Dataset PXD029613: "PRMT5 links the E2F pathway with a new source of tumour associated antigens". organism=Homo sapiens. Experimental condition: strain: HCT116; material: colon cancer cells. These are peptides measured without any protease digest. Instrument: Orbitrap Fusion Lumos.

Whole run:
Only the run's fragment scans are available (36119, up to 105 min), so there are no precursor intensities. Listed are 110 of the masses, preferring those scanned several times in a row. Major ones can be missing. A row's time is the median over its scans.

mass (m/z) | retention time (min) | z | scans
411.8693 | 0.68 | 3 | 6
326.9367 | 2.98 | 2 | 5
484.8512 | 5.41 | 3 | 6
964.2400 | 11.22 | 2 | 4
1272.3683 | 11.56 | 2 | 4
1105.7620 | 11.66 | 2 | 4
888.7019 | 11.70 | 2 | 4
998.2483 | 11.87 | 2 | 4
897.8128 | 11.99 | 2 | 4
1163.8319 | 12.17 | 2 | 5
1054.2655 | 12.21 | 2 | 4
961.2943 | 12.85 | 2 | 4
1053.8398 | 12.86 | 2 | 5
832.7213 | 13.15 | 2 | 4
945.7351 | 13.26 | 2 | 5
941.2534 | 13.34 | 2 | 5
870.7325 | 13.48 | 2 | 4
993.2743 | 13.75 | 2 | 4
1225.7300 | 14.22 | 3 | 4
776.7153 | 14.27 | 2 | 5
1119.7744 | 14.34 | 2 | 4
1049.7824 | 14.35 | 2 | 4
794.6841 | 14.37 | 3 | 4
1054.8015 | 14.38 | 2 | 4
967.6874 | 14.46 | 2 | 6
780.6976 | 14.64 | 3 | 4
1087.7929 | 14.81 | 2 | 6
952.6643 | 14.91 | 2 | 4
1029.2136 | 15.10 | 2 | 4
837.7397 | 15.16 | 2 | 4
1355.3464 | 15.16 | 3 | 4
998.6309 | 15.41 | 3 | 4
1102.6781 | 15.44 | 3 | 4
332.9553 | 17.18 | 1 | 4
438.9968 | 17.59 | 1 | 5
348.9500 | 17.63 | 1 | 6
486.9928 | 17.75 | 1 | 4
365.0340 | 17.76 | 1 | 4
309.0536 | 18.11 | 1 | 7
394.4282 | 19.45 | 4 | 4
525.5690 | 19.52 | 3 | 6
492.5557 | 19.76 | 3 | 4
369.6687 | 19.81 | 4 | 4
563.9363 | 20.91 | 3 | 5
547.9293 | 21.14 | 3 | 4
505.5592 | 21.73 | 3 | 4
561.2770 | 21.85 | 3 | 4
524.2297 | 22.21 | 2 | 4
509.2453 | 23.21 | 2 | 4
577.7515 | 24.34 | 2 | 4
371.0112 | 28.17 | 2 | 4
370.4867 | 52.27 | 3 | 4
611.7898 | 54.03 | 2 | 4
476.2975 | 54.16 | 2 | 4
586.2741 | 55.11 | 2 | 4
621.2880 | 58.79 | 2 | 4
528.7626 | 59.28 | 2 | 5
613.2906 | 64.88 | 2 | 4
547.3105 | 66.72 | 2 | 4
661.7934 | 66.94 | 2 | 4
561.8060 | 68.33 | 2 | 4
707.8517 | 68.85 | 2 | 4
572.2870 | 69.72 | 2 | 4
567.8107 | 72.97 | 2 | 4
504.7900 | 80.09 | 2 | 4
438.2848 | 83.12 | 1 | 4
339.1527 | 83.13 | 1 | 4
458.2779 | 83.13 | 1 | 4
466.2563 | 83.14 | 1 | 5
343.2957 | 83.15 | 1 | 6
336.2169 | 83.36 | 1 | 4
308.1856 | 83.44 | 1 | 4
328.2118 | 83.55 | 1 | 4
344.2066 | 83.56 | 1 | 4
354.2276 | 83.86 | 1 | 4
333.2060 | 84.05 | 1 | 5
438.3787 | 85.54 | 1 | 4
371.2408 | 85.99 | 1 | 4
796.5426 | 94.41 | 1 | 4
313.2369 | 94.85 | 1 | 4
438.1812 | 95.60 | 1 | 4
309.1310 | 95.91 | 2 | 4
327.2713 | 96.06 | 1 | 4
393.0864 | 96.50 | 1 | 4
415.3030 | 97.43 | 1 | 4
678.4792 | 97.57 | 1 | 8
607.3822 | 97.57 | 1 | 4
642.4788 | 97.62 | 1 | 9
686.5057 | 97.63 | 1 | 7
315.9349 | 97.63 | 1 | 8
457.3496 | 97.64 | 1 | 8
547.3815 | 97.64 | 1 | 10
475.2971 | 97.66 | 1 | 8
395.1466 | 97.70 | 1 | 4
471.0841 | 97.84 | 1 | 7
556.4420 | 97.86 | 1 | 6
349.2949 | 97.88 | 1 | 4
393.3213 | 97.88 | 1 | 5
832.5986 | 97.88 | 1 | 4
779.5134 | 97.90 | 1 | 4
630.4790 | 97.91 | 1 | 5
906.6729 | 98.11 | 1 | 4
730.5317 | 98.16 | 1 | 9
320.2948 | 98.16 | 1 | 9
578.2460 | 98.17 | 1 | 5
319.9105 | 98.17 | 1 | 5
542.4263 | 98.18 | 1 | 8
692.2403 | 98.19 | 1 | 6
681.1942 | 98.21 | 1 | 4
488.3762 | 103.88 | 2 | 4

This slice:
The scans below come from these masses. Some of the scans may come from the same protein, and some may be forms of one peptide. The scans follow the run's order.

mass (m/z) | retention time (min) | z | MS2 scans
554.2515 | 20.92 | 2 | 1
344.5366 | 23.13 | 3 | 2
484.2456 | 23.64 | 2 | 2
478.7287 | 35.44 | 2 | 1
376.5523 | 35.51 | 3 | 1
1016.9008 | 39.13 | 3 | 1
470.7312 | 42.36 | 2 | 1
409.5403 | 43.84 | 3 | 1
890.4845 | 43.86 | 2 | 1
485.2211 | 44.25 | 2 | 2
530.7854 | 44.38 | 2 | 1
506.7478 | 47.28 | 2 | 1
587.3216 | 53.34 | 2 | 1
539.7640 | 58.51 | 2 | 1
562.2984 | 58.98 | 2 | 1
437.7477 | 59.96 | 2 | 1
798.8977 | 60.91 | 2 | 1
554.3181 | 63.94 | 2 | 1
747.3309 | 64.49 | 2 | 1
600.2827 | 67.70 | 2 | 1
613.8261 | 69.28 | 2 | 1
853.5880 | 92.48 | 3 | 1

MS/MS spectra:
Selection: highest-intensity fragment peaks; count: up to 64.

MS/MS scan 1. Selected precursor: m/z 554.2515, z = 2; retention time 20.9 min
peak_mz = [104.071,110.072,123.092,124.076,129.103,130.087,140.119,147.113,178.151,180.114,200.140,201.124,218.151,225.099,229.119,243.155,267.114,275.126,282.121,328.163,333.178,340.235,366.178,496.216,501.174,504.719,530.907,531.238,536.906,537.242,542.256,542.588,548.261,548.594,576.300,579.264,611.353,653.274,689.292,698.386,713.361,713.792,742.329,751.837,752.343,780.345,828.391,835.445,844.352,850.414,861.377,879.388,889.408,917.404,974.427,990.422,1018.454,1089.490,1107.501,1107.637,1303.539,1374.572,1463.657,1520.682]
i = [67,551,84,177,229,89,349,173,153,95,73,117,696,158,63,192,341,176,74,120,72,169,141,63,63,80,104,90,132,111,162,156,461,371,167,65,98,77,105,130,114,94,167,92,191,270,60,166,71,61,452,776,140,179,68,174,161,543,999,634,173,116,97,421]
Hits:
- VEHYNHHTA (0.99)
Source protein: Kelch-like protein 18 (KLHL18, O94889)
Fragment annotation:
328.16: y3
579.26: y5
742.33: y6
879.39: y7
504.72: y8 2+
229.12: b2
366.18: b3
780.35: b6
917.40: b7
1018.45: b8
861.38: y7-H2O
990.42: y8-H2O
201.12: a2
889.41: a7
1107.50: prec
110.07: imm. H

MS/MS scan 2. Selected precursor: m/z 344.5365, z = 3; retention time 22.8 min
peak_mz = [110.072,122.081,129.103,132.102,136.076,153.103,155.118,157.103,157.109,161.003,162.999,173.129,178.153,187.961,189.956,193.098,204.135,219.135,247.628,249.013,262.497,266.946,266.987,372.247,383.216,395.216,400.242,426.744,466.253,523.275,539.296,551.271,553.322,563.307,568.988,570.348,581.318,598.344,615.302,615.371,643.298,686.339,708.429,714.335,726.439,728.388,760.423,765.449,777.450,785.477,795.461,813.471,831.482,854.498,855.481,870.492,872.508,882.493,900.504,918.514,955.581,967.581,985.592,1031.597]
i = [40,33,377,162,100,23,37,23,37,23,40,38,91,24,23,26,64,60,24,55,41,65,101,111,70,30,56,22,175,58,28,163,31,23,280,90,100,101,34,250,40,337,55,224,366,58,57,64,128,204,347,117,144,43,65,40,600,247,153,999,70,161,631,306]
Hits:
- RRSPTKSSL (0.99)
Source protein: RNA-binding protein 14 (RBM14, Q96PK6)
Fragment annotation:
132.10: y1
219.14: y2
157.11: b2 2+
400.24: b3
598.34: b5
726.44: b6
813.47: b7
900.50: b8
383.22: b3-NH3
581.32: b5-NH3
708.43: b6-H2O
795.46: b7-H2O
882.49: b8-H2O
372.25: a3
570.35: a5
785.48: a7
872.51: a8
1031.60: prec

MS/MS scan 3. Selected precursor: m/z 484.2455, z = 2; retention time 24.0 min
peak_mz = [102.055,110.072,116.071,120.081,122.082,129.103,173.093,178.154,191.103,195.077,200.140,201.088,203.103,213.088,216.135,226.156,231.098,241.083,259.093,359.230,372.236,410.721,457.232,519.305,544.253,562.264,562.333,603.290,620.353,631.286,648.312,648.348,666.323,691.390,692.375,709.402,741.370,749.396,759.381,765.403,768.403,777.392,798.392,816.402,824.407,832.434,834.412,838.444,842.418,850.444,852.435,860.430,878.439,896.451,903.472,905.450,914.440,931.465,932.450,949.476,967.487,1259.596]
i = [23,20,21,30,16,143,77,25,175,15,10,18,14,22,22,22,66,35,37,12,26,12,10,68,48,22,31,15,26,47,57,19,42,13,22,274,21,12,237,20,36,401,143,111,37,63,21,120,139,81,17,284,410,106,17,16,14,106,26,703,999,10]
Hits:
- EEFRSKTA (0.99)
Source protein: Intermembrane lipid transfer protein VPS13A (VPS13A, Q96RL7)
Fragment annotation:
191.10: y2
562.33: y5
709.40: y6
838.44: y7
259.09: b2
562.26: b4
777.39: b6
878.44: b7
173.09: y2-H2O
691.39: y6-H2O
692.38: y6-NH3
410.72: y7-H2O 2+
241.08: b2-H2O
544.25: b4-H2O
631.29: b5-H2O
759.38: b6-H2O
860.43: b7-H2O
102.06: a1
231.10: a2
749.40: a6
850.44: a7
967.49: prec
216.14: int SK
372.24: int RSK
519.31: int FRSK
120.08: imm. F

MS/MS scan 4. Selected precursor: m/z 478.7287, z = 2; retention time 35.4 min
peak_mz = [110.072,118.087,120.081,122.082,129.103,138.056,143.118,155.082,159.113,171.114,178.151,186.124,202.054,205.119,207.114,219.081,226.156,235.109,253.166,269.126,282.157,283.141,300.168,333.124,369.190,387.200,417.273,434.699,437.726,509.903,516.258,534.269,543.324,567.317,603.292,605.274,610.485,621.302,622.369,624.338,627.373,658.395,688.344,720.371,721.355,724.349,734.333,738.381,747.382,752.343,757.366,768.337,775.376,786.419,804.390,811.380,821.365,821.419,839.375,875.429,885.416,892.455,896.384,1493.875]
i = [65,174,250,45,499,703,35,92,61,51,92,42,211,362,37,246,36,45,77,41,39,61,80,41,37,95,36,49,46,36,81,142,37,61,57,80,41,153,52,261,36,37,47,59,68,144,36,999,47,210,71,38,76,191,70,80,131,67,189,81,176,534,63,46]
Hits:
- AM[+15.9949]NGKSFSV (0.99)
Source protein: Polyamine-transporting ATPase 13A3 (ATP13A3, Q9H7F0)
Fragment annotation:
118.09: y1
205.12: y2
567.32: y5
624.34: y6
738.38: y7
885.42: y8
219.08: b2
333.12: b3
605.27: b6
752.34: b7
839.38: b8
720.37: y7-H2O
721.36: y7-NH3
821.42: y8-CH4SO
434.70: y8-NH3 2+
155.08: b2-CH4SO
269.13: b3-CH4SO
688.34: b7-CH4SO
734.33: b7-H2O
775.38: b8-CH4SO
821.37: b8-H2O
724.35: a7
811.38: a8
186.12: int GK
207.11: int SF-CO
235.11: int SF
300.17: int NGK
387.20: int NGKS
120.08: imm. F

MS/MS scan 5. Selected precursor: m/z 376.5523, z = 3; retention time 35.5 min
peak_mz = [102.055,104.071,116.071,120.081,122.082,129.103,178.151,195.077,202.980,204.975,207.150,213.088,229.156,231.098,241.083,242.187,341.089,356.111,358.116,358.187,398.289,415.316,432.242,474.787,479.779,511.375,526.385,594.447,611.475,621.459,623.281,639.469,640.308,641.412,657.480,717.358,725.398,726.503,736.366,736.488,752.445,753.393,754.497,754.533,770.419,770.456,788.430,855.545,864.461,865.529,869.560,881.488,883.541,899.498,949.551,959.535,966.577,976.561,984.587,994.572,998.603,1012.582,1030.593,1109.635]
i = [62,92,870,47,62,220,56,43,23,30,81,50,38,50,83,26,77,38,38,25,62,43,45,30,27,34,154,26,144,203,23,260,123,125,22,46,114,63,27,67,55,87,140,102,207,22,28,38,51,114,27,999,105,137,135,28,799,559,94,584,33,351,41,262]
Hits:
- EEDKRLKLP (0.99)
Source protein: Pre-mRNA-splicing factor SYF2 (SYF2, O95926)
Fragment annotation:
116.07: y1
229.16: y2
754.53: y6
869.56: y7
998.60: y8
899.50: b7
1012.58: b8
241.08: b2-H2O
356.11: b3-H2O
640.31: b5-H2O
753.39: b6-H2O
881.49: b7-H2O
994.57: b8-H2O
102.06: a1
231.10: a2
984.59: a8
242.19: int LK
398.29: int KRL
511.38: int RLKL
526.39: int KRLK

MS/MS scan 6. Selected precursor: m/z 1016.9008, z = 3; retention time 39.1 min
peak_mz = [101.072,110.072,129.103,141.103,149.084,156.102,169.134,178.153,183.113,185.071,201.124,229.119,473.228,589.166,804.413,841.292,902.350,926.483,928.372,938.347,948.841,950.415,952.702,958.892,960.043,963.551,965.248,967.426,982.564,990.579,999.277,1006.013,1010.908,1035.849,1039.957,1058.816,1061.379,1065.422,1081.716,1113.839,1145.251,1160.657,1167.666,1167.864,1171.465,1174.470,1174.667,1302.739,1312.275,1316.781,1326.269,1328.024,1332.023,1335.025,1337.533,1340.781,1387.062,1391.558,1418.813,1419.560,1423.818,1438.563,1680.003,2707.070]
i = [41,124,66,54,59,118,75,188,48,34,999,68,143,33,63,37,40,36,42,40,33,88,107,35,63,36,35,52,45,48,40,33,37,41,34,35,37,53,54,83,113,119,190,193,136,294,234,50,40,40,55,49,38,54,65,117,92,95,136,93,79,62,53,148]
Hits: not identified

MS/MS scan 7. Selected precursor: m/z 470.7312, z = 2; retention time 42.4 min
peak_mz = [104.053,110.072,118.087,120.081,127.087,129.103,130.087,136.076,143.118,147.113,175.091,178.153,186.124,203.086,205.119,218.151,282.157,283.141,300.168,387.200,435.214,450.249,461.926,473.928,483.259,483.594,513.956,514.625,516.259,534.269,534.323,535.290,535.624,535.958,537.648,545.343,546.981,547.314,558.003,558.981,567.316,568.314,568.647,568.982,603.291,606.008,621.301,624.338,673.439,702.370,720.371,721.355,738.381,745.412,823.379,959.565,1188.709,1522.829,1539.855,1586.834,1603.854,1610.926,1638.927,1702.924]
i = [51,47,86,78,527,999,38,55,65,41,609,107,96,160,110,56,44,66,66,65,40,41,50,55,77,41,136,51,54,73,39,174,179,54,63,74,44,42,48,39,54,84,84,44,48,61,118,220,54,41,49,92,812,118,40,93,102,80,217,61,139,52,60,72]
Relative to scan 4, the neutral mass is about 16.00 Da lighter. Shared peaks include scan 4's y1, y2, y5, y6 and y7. Shifted by that mass: scan 4's b2 to 203.09, b8 to 823.38.
Hits:
- AMNGKSFSV (0.99)
Source protein: Polyamine-transporting ATPase 13A3 (ATP13A3, Q9H7F0)
Fragment annotation:
118.09: y1
205.12: y2
567.32: y5
624.34: y6
738.38: y7
435.21: y8 2+
203.09: b2
823.38: b8
720.37: y7-H2O
721.36: y7-NH3
175.09: a2
300.17: int NGK
387.20: int NGKS
104.05: imm. M
120.08: imm. F

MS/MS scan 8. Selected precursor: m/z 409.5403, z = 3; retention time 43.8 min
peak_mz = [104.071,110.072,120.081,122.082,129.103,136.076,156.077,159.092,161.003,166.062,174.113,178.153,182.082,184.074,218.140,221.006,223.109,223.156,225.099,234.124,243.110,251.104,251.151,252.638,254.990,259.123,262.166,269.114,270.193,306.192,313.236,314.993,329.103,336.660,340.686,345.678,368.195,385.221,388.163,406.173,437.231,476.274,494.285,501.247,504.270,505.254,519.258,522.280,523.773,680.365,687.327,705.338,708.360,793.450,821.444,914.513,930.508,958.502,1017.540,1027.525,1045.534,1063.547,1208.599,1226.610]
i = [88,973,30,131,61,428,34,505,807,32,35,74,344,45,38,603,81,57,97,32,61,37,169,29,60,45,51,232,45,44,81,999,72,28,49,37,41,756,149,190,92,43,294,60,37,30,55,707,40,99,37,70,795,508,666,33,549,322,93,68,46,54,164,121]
Hits:
- RLDHWIHSY (0.99)
Source protein: 1-phosphatidylinositol 4,5-bisphosphate phosphodiesterase delta-3 (PLCD3, Q8N3E9)
Fragment annotation:
182.08: y1
269.11: y2
406.17: y3
519.26: y4
705.34: y5
270.19: b2
385.22: b3
522.28: b4
708.36: b5
821.44: b6
958.50: b7
1045.53: b8
251.10: y2-H2O
388.16: y3-H2O
501.25: y4-H2O
687.33: y5-H2O
368.20: b3-NH3
504.27: b4-H2O
505.25: b4-NH3
252.64: b4-H2O 2+
345.68: b5-H2O 2+
1027.53: b8-H2O
494.29: a4
680.37: a5
793.45: a6
930.51: a7
1017.54: a8
1226.61: prec
223.16: int IH-CO
225.10: int HS
251.15: int IH
437.23: int HWI
110.07: imm. H
136.08: imm. Y
159.09: imm. W

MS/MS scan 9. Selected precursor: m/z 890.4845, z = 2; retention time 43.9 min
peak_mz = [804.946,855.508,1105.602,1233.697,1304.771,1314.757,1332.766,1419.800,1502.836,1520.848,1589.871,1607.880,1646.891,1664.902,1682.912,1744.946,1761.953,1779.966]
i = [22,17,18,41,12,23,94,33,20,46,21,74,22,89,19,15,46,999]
Hits:
- [+42.0106]-SIRVTQKSYKVSTSGP (0.98)
Source protein: Keratin, type II cytoskeletal 8 (KRT8, P05787) (or a close relative)
Fragment annotation:
855.51: b7
1105.60: b9
1233.70: b10
1332.77: b11
1419.80: b12
1520.85: b13
1607.88: b14
1664.90: b15
1314.76: b11-H2O
1502.84: b13-H2O
1589.87: b14-H2O
1646.89: b15-H2O
1304.77: a11
1779.97: prec

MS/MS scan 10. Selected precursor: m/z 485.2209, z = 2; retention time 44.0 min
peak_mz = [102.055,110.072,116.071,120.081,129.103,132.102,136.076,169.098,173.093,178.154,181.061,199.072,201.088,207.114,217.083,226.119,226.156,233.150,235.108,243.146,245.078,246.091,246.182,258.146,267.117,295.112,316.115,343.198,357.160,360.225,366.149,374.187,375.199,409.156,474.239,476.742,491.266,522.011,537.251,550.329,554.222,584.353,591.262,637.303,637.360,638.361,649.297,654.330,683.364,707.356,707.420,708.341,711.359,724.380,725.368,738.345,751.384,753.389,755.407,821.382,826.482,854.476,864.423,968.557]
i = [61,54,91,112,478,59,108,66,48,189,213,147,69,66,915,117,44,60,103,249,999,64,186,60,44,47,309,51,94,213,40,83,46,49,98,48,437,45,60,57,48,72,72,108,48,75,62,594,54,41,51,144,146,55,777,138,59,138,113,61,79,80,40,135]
Hits:
- DEAYMNKV (0.99)
Source protein: Keratin, type II cytoskeletal 8 (KRT8, P05787) (or a close relative)
Fragment annotation:
246.18: y2
360.23: y3
491.27: y4
654.33: y5
725.37: y6
245.08: b2
316.12: b3
343.20: y3-NH3
474.24: y4-NH3
637.30: y5-NH3
708.34: y6-NH3
217.08: a2
173.09: int EA-CO
201.09: int EA
207.11: int AY-CO
235.11: int AY
243.15: int NK
246.09: int MN
267.12: int YM-CO
295.11: int YM
366.15: int AYM
374.19: int MNK
409.16: int YMN
537.25: int YMNK
102.06: imm. E
136.08: imm. Y

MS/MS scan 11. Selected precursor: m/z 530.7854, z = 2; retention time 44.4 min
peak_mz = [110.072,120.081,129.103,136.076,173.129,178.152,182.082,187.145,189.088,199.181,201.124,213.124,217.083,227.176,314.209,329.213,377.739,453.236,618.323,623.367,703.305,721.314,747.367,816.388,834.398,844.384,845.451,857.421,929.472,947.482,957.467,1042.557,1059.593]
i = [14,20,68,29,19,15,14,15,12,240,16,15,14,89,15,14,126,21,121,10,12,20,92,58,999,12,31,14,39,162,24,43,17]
Hits:
- LLSESNERL (0.99)
Source protein: Liprin-alpha-1 (PPFIA1, Q13136) (or a close relative)
Fragment annotation:
618.32: y5
747.37: y6
834.40: y7
947.48: y8
227.18: b2
314.21: b3
929.47: b8
816.39: y7-H2O
199.18: a2
173.13: int LS-CO
189.09: int SE-CO
201.12: int LS
217.08: int SE

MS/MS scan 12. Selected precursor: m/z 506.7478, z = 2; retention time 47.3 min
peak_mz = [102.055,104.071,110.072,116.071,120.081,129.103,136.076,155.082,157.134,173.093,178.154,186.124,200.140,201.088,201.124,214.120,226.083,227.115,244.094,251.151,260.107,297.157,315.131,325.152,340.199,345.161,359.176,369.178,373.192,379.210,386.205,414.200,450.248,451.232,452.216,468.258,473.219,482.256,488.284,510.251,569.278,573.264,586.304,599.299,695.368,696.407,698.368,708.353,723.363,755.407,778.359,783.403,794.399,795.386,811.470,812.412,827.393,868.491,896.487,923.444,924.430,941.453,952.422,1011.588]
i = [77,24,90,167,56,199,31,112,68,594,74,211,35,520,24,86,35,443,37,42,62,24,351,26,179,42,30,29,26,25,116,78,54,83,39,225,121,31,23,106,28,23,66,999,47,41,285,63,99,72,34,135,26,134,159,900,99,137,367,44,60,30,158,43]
Hits:
- AENVMQIHA (0.99)
Source protein: E3 ubiquitin-protein ligase HECTD1 (HECTD1, Q9ULT8)
Fragment annotation:
227.12: y2
340.20: y3
468.26: y4
599.30: y5
698.37: y6
812.41: y7
941.45: y8
201.09: b2
315.13: b3
414.20: b4
923.44: b8
450.25: y4-H2O
451.23: y4-NH3
795.39: y7-NH3
924.43: y8-NH3
173.09: a2
386.21: a4
186.12: int NV-CO
214.12: int NV
226.08: int EN-H2O
244.09: int EN
251.15: int IH
260.11: int MQ
345.16: int NVM
359.18: int VMQ
373.19: int MQI
379.21: int QIH
473.22: int NVMQ
510.25: int MQIH
102.06: imm. E
110.07: imm. H

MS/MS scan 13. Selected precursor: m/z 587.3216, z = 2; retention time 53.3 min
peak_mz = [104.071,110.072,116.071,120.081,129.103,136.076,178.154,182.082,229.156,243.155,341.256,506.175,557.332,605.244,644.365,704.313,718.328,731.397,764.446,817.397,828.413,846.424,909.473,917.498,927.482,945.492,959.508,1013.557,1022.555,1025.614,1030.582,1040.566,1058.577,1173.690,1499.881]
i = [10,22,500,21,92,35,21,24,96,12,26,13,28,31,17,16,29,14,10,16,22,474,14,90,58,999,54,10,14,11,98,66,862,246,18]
Hits:
- KLVSESSDVLP (0.99)
Source protein: Keratin, type II cytoskeletal 8 (KRT8, P05787) (or a close relative)
Fragment annotation:
116.07: y1
229.16: y2
341.26: b3
557.33: b5
644.37: b6
731.40: b7
846.42: b8
945.49: b9
1058.58: b10
828.41: b8-H2O
927.48: b9-H2O
1040.57: b10-H2O
917.50: a9
1030.58: a10

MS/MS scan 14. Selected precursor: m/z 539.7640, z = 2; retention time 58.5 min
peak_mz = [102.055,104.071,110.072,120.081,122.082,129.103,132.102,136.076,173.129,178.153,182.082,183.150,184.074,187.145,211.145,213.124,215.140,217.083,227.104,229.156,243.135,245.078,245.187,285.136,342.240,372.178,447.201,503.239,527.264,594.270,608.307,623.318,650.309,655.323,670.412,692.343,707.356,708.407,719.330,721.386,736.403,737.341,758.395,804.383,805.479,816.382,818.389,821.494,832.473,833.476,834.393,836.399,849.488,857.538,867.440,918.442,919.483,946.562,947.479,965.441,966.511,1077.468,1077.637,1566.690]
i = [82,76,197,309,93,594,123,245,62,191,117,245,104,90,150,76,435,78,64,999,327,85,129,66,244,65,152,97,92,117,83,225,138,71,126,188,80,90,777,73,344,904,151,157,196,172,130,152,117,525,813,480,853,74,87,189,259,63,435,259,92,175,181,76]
Hits:
- LEEIFHQY (0.99)
Source protein: 1-phosphatidylinositol 4,5-bisphosphate phosphodiesterase delta-3 (PLCD3, Q8N3E9)
Fragment annotation:
182.08: y1
447.20: y3
594.27: y4
707.36: y5
836.40: y6
965.44: y7
243.14: b2
372.18: b3
818.39: y6-H2O
215.14: a2
527.26: int EIFH
102.06: imm. E
110.07: imm. H
120.08: imm. F
136.08: imm. Y
Looks chimeric with: KLDEHIIPL (2+, m/z 539.32): y1 132.10, y2 229.16, y3 342.24, b5 623.32, b6 736.40, b7 849.49

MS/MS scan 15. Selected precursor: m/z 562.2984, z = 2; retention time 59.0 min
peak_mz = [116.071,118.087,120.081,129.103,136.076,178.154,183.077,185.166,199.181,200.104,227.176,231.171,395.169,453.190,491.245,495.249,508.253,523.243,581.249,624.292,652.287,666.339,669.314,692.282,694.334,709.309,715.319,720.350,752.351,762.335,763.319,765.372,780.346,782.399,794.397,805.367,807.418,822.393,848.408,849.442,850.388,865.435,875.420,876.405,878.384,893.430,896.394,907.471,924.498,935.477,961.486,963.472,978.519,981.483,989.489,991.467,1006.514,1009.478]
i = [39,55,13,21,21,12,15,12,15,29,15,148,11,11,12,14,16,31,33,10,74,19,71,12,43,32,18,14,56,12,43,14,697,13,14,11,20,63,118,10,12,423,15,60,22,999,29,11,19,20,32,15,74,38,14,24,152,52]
Hits:
- AQWHEQILV (0.99)
Source protein: Arrestin domain-containing protein 1 (ARRDC1, Q8N5I2)
Fragment annotation:
118.09: y1
231.17: y2
924.50: y7
200.10: b2
523.24: b4
652.29: b5
780.35: b6
893.43: b7
1006.51: b8
907.47: y7-NH3
183.08: b2-NH3
762.34: b6-H2O
763.32: b6-NH3
875.42: b7-H2O
876.41: b7-NH3
989.49: b8-NH3
495.25: b8-NH3 2+
624.29: a5
752.35: a6
865.44: a7
978.52: a8
199.18: int IL-CO
227.18: int IL
395.17: int HEQ
453.19: int WHE
508.25: int HEQI
581.25: int QWHE

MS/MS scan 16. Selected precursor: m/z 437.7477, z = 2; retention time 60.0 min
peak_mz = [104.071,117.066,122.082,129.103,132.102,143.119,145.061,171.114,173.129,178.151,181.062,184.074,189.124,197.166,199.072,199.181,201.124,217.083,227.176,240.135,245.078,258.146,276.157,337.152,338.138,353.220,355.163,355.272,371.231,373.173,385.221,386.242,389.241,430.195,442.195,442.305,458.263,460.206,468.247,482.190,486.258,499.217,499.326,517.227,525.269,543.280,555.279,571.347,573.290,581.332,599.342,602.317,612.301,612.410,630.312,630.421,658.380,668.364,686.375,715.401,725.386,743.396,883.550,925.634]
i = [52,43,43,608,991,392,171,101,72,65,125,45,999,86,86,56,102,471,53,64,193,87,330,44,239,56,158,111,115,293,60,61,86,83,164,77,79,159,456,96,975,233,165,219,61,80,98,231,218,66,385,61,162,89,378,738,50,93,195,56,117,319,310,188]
Hits:
- DEKIISGL (0.99)
Source protein: F-box/WD repeat-containing protein 11 (FBXW11, Q9UKB1)
Fragment annotation:
132.10: y1
189.12: y2
276.16: y3
389.24: y4
630.42: y6
245.08: b2
373.17: b3
486.26: b4
599.34: b5
686.38: b6
743.40: b7
171.11: y2-H2O
258.15: y3-H2O
371.23: y4-H2O
612.41: y6-H2O
355.16: b3-H2O
468.25: b4-H2O
581.33: b5-H2O
668.36: b6-H2O
725.39: b7-H2O
217.08: a2
458.26: a4
571.35: a5
658.38: a6
715.40: a7
117.07: int SG-CO
145.06: int SG
173.13: int IS-CO
199.18: int II-CO
201.12: int IS
227.18: int II
355.27: int KII
442.31: int KIIS

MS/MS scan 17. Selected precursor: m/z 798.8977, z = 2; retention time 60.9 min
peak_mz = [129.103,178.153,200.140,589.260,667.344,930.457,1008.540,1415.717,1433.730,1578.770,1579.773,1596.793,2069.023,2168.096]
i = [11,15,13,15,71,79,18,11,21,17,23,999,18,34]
Hits:
- RSETDLLDIRSEY (0.90)
Source protein: Annexin A11 (ANXA11, P50995)
Fragment annotation:
667.34: y5
1008.54: y8
589.26: b5
930.46: b8
1415.72: b12
1596.79: prec

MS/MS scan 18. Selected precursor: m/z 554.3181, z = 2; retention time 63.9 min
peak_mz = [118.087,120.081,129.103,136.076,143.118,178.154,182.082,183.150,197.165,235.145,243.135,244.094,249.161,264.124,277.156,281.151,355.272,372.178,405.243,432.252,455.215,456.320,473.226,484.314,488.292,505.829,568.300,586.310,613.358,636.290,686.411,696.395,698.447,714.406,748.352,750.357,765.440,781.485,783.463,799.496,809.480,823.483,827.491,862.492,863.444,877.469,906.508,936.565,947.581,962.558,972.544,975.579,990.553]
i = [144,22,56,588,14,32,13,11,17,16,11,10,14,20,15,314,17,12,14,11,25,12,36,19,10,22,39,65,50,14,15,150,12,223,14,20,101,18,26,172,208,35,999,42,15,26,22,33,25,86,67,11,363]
Hits:
- KILEETLYV (0.99)
Source protein: Dihydroxyacetone phosphate acyltransferase (GNPAT, O15228)
Fragment annotation:
118.09: y1
281.15: y2
355.27: b3
484.31: b4
613.36: b5
714.41: b6
827.49: b7
990.55: b8
696.40: b6-H2O
809.48: b7-H2O
405.24: b7-H2O 2+
972.54: b8-H2O
456.32: a4
686.41: a6
799.50: a7
962.56: a8
243.14: int LE
249.16: int LY-CO
277.16: int LY
372.18: int LEE
473.23: int LEET
136.08: imm. Y

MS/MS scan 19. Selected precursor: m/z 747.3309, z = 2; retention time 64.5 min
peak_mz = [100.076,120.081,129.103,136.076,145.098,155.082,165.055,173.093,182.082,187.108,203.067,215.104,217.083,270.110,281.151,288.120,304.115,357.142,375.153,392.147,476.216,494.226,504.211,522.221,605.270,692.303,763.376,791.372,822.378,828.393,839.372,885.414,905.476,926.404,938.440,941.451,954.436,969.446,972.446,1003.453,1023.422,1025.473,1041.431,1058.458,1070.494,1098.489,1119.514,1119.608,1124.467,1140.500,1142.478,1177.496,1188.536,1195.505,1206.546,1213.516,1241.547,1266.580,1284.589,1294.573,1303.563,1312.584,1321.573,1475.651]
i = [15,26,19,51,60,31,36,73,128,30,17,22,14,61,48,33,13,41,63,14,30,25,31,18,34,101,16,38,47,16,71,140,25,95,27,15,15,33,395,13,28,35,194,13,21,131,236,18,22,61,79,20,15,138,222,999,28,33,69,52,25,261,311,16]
Hits:
- ATDSFSGRFEDVY (0.99)
Source protein: MAP kinase-interacting serine/threonine-protein kinase 2 (MKNK2, Q9HBH9)
Fragment annotation:
182.08: y1
281.15: y2
828.39: y6
885.41: y7
972.45: y8
1119.51: y9
1206.55: y10
1321.57: y11
173.09: b2
288.12: b3
375.15: b4
522.22: b5
822.38: b8
969.45: b9
1098.49: b10
1213.52: b11
1312.58: b12
954.44: y8-H2O
1188.54: y10-H2O
1303.56: y11-H2O
155.08: b2-H2O
270.11: b3-H2O
357.14: b4-H2O
504.21: b5-H2O
476.22: b9-H2O 2+
1195.51: b11-H2O
1294.57: b12-H2O
145.10: a2
494.23: a5
941.45: a9
1070.49: a10
1284.59: a12
187.11: int DV-CO
203.07: int DS
215.10: int DV
217.08: int TD
304.12: int TDS
392.15: int FED
120.08: imm. F
136.08: imm. Y

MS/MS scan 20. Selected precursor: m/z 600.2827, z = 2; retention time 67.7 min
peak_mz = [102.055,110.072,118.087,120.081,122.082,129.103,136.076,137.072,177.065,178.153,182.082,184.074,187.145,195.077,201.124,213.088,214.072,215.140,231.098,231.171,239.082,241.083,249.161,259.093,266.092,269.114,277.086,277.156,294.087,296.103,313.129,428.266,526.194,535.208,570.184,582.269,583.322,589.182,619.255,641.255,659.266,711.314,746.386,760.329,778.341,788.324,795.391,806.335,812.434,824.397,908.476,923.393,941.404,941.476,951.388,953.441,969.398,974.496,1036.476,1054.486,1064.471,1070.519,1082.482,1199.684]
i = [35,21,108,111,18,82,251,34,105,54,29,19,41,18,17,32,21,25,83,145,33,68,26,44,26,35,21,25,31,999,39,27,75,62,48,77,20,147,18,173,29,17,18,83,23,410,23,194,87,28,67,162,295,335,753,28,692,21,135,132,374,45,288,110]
Hits:
- EEEDRFYLV (0.99)
Source protein: MAP kinase-interacting serine/threonine-protein kinase 2 (MKNK2, Q9HBH9)
Fragment annotation:
118.09: y1
231.17: y2
812.43: y6
941.48: y7
1070.52: y8
259.09: b2
659.27: b5
806.34: b6
969.40: b7
1082.48: b8
241.08: b2-H2O
641.26: b5-H2O
788.32: b6-H2O
951.39: b7-H2O
1064.47: b8-H2O
102.06: a1
231.10: a2
778.34: a6
941.40: a7
1054.49: a8
249.16: int YL-CO
277.16: int YL
582.27: int DRFY
120.08: imm. F
136.08: imm. Y

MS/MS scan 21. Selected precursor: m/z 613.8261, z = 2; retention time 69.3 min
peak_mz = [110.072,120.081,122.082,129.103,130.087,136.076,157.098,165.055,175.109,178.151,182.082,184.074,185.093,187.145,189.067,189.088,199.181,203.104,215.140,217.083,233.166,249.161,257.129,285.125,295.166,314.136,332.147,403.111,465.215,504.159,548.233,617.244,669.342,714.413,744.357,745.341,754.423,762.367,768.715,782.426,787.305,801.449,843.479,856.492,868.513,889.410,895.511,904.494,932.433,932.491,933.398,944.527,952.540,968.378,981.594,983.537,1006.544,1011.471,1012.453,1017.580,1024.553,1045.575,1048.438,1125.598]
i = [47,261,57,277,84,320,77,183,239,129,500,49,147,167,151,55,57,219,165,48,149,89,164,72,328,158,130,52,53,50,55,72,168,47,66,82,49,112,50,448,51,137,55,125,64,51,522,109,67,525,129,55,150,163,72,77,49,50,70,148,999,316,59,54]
Hits:
- TTEILRSMLY (0.99)
Source protein: Exosome RNA helicase MTR4 (MTREX, P42285) (or a close relative)
Fragment annotation:
182.08: y1
295.17: y2
669.34: y5
782.43: y6
895.51: y7
1024.55: y8
1125.60: y9
203.10: b2
332.15: b3
714.41: b6
801.45: b7
932.49: b8
1045.58: b9
1006.54: y8-H2O
185.09: b2-H2O
314.14: b3-H2O
175.11: a2
904.49: a8
1017.58: a9
136.08: imm. Y

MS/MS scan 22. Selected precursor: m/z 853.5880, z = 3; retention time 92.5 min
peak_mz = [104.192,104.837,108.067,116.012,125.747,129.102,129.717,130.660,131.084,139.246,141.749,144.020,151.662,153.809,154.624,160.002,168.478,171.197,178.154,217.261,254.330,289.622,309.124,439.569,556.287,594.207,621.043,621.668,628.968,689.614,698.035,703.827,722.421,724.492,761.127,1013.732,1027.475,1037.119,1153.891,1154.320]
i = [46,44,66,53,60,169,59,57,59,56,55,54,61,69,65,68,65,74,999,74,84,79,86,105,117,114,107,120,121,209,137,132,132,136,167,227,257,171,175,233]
Hits: not identified

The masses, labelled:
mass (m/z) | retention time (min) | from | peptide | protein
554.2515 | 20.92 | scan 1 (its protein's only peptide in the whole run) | VEHYNHHTA | KLHL18 (rests on one peptide)
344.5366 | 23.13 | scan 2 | RRSPTKSSL | RBM14
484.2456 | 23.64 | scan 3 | EEFRSKTA | VPS13A
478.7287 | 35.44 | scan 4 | AM[+15.9949]NGKSFSV | ATP13A3
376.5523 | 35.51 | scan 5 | EEDKRLKLP | SYF2
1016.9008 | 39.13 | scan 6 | not assigned | -
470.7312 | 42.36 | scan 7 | AMNGKSFSV | ATP13A3
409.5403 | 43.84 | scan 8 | RLDHWIHSY | PLCD3
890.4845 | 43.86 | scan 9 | [+42.0106]-SIRVTQKSYKVSTSGP | KRT8 (or a close relative)
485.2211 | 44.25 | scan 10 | DEAYMNKV | KRT8 (or a close relative)
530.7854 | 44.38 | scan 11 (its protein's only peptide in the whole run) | LLSESNERL | PPFIA1 (or a close relative) (rests on one peptide)
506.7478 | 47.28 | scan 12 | AENVMQIHA | HECTD1
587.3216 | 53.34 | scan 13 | KLVSESSDVLP | KRT8 (or a close relative)
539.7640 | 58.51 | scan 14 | LEEIFHQY | PLCD3
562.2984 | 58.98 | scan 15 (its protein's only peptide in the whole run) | AQWHEQILV | ARRDC1 (rests on one peptide)
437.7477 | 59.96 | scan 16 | DEKIISGL | FBXW11
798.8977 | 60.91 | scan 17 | RSETDLLDIRSEY | ANXA11
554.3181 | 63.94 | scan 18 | KILEETLYV | GNPAT
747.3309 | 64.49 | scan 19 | ATDSFSGRFEDVY | MKNK2
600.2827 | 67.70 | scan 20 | EEEDRFYLV | MKNK2
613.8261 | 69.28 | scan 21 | TTEILRSMLY | MTREX (or a close relative)
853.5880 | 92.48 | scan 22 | not assigned | -

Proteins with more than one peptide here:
- Scans 8 and 14: 2 peptides of 1-phosphatidylinositol 4,5-bisphosphate phosphodiesterase delta-3 (PLCD3, Q8N3E9). These scans cover residues 182-190 and 256-263 of its 789 residues.
- Scans 9, 10 and 13: 3 peptides of Keratin, type II cytoskeletal 8 (KRT8, P05787). These scans cover residues 2-17, 201-208 and 472-482 of its 483 residues.
- Scans 19 and 20: 2 peptides of MAP kinase-interacting serine/threonine-protein kinase 2 (MKNK2, Q9HBH9). These scans cover residues 71-83 and 150-158 of its 465 residues.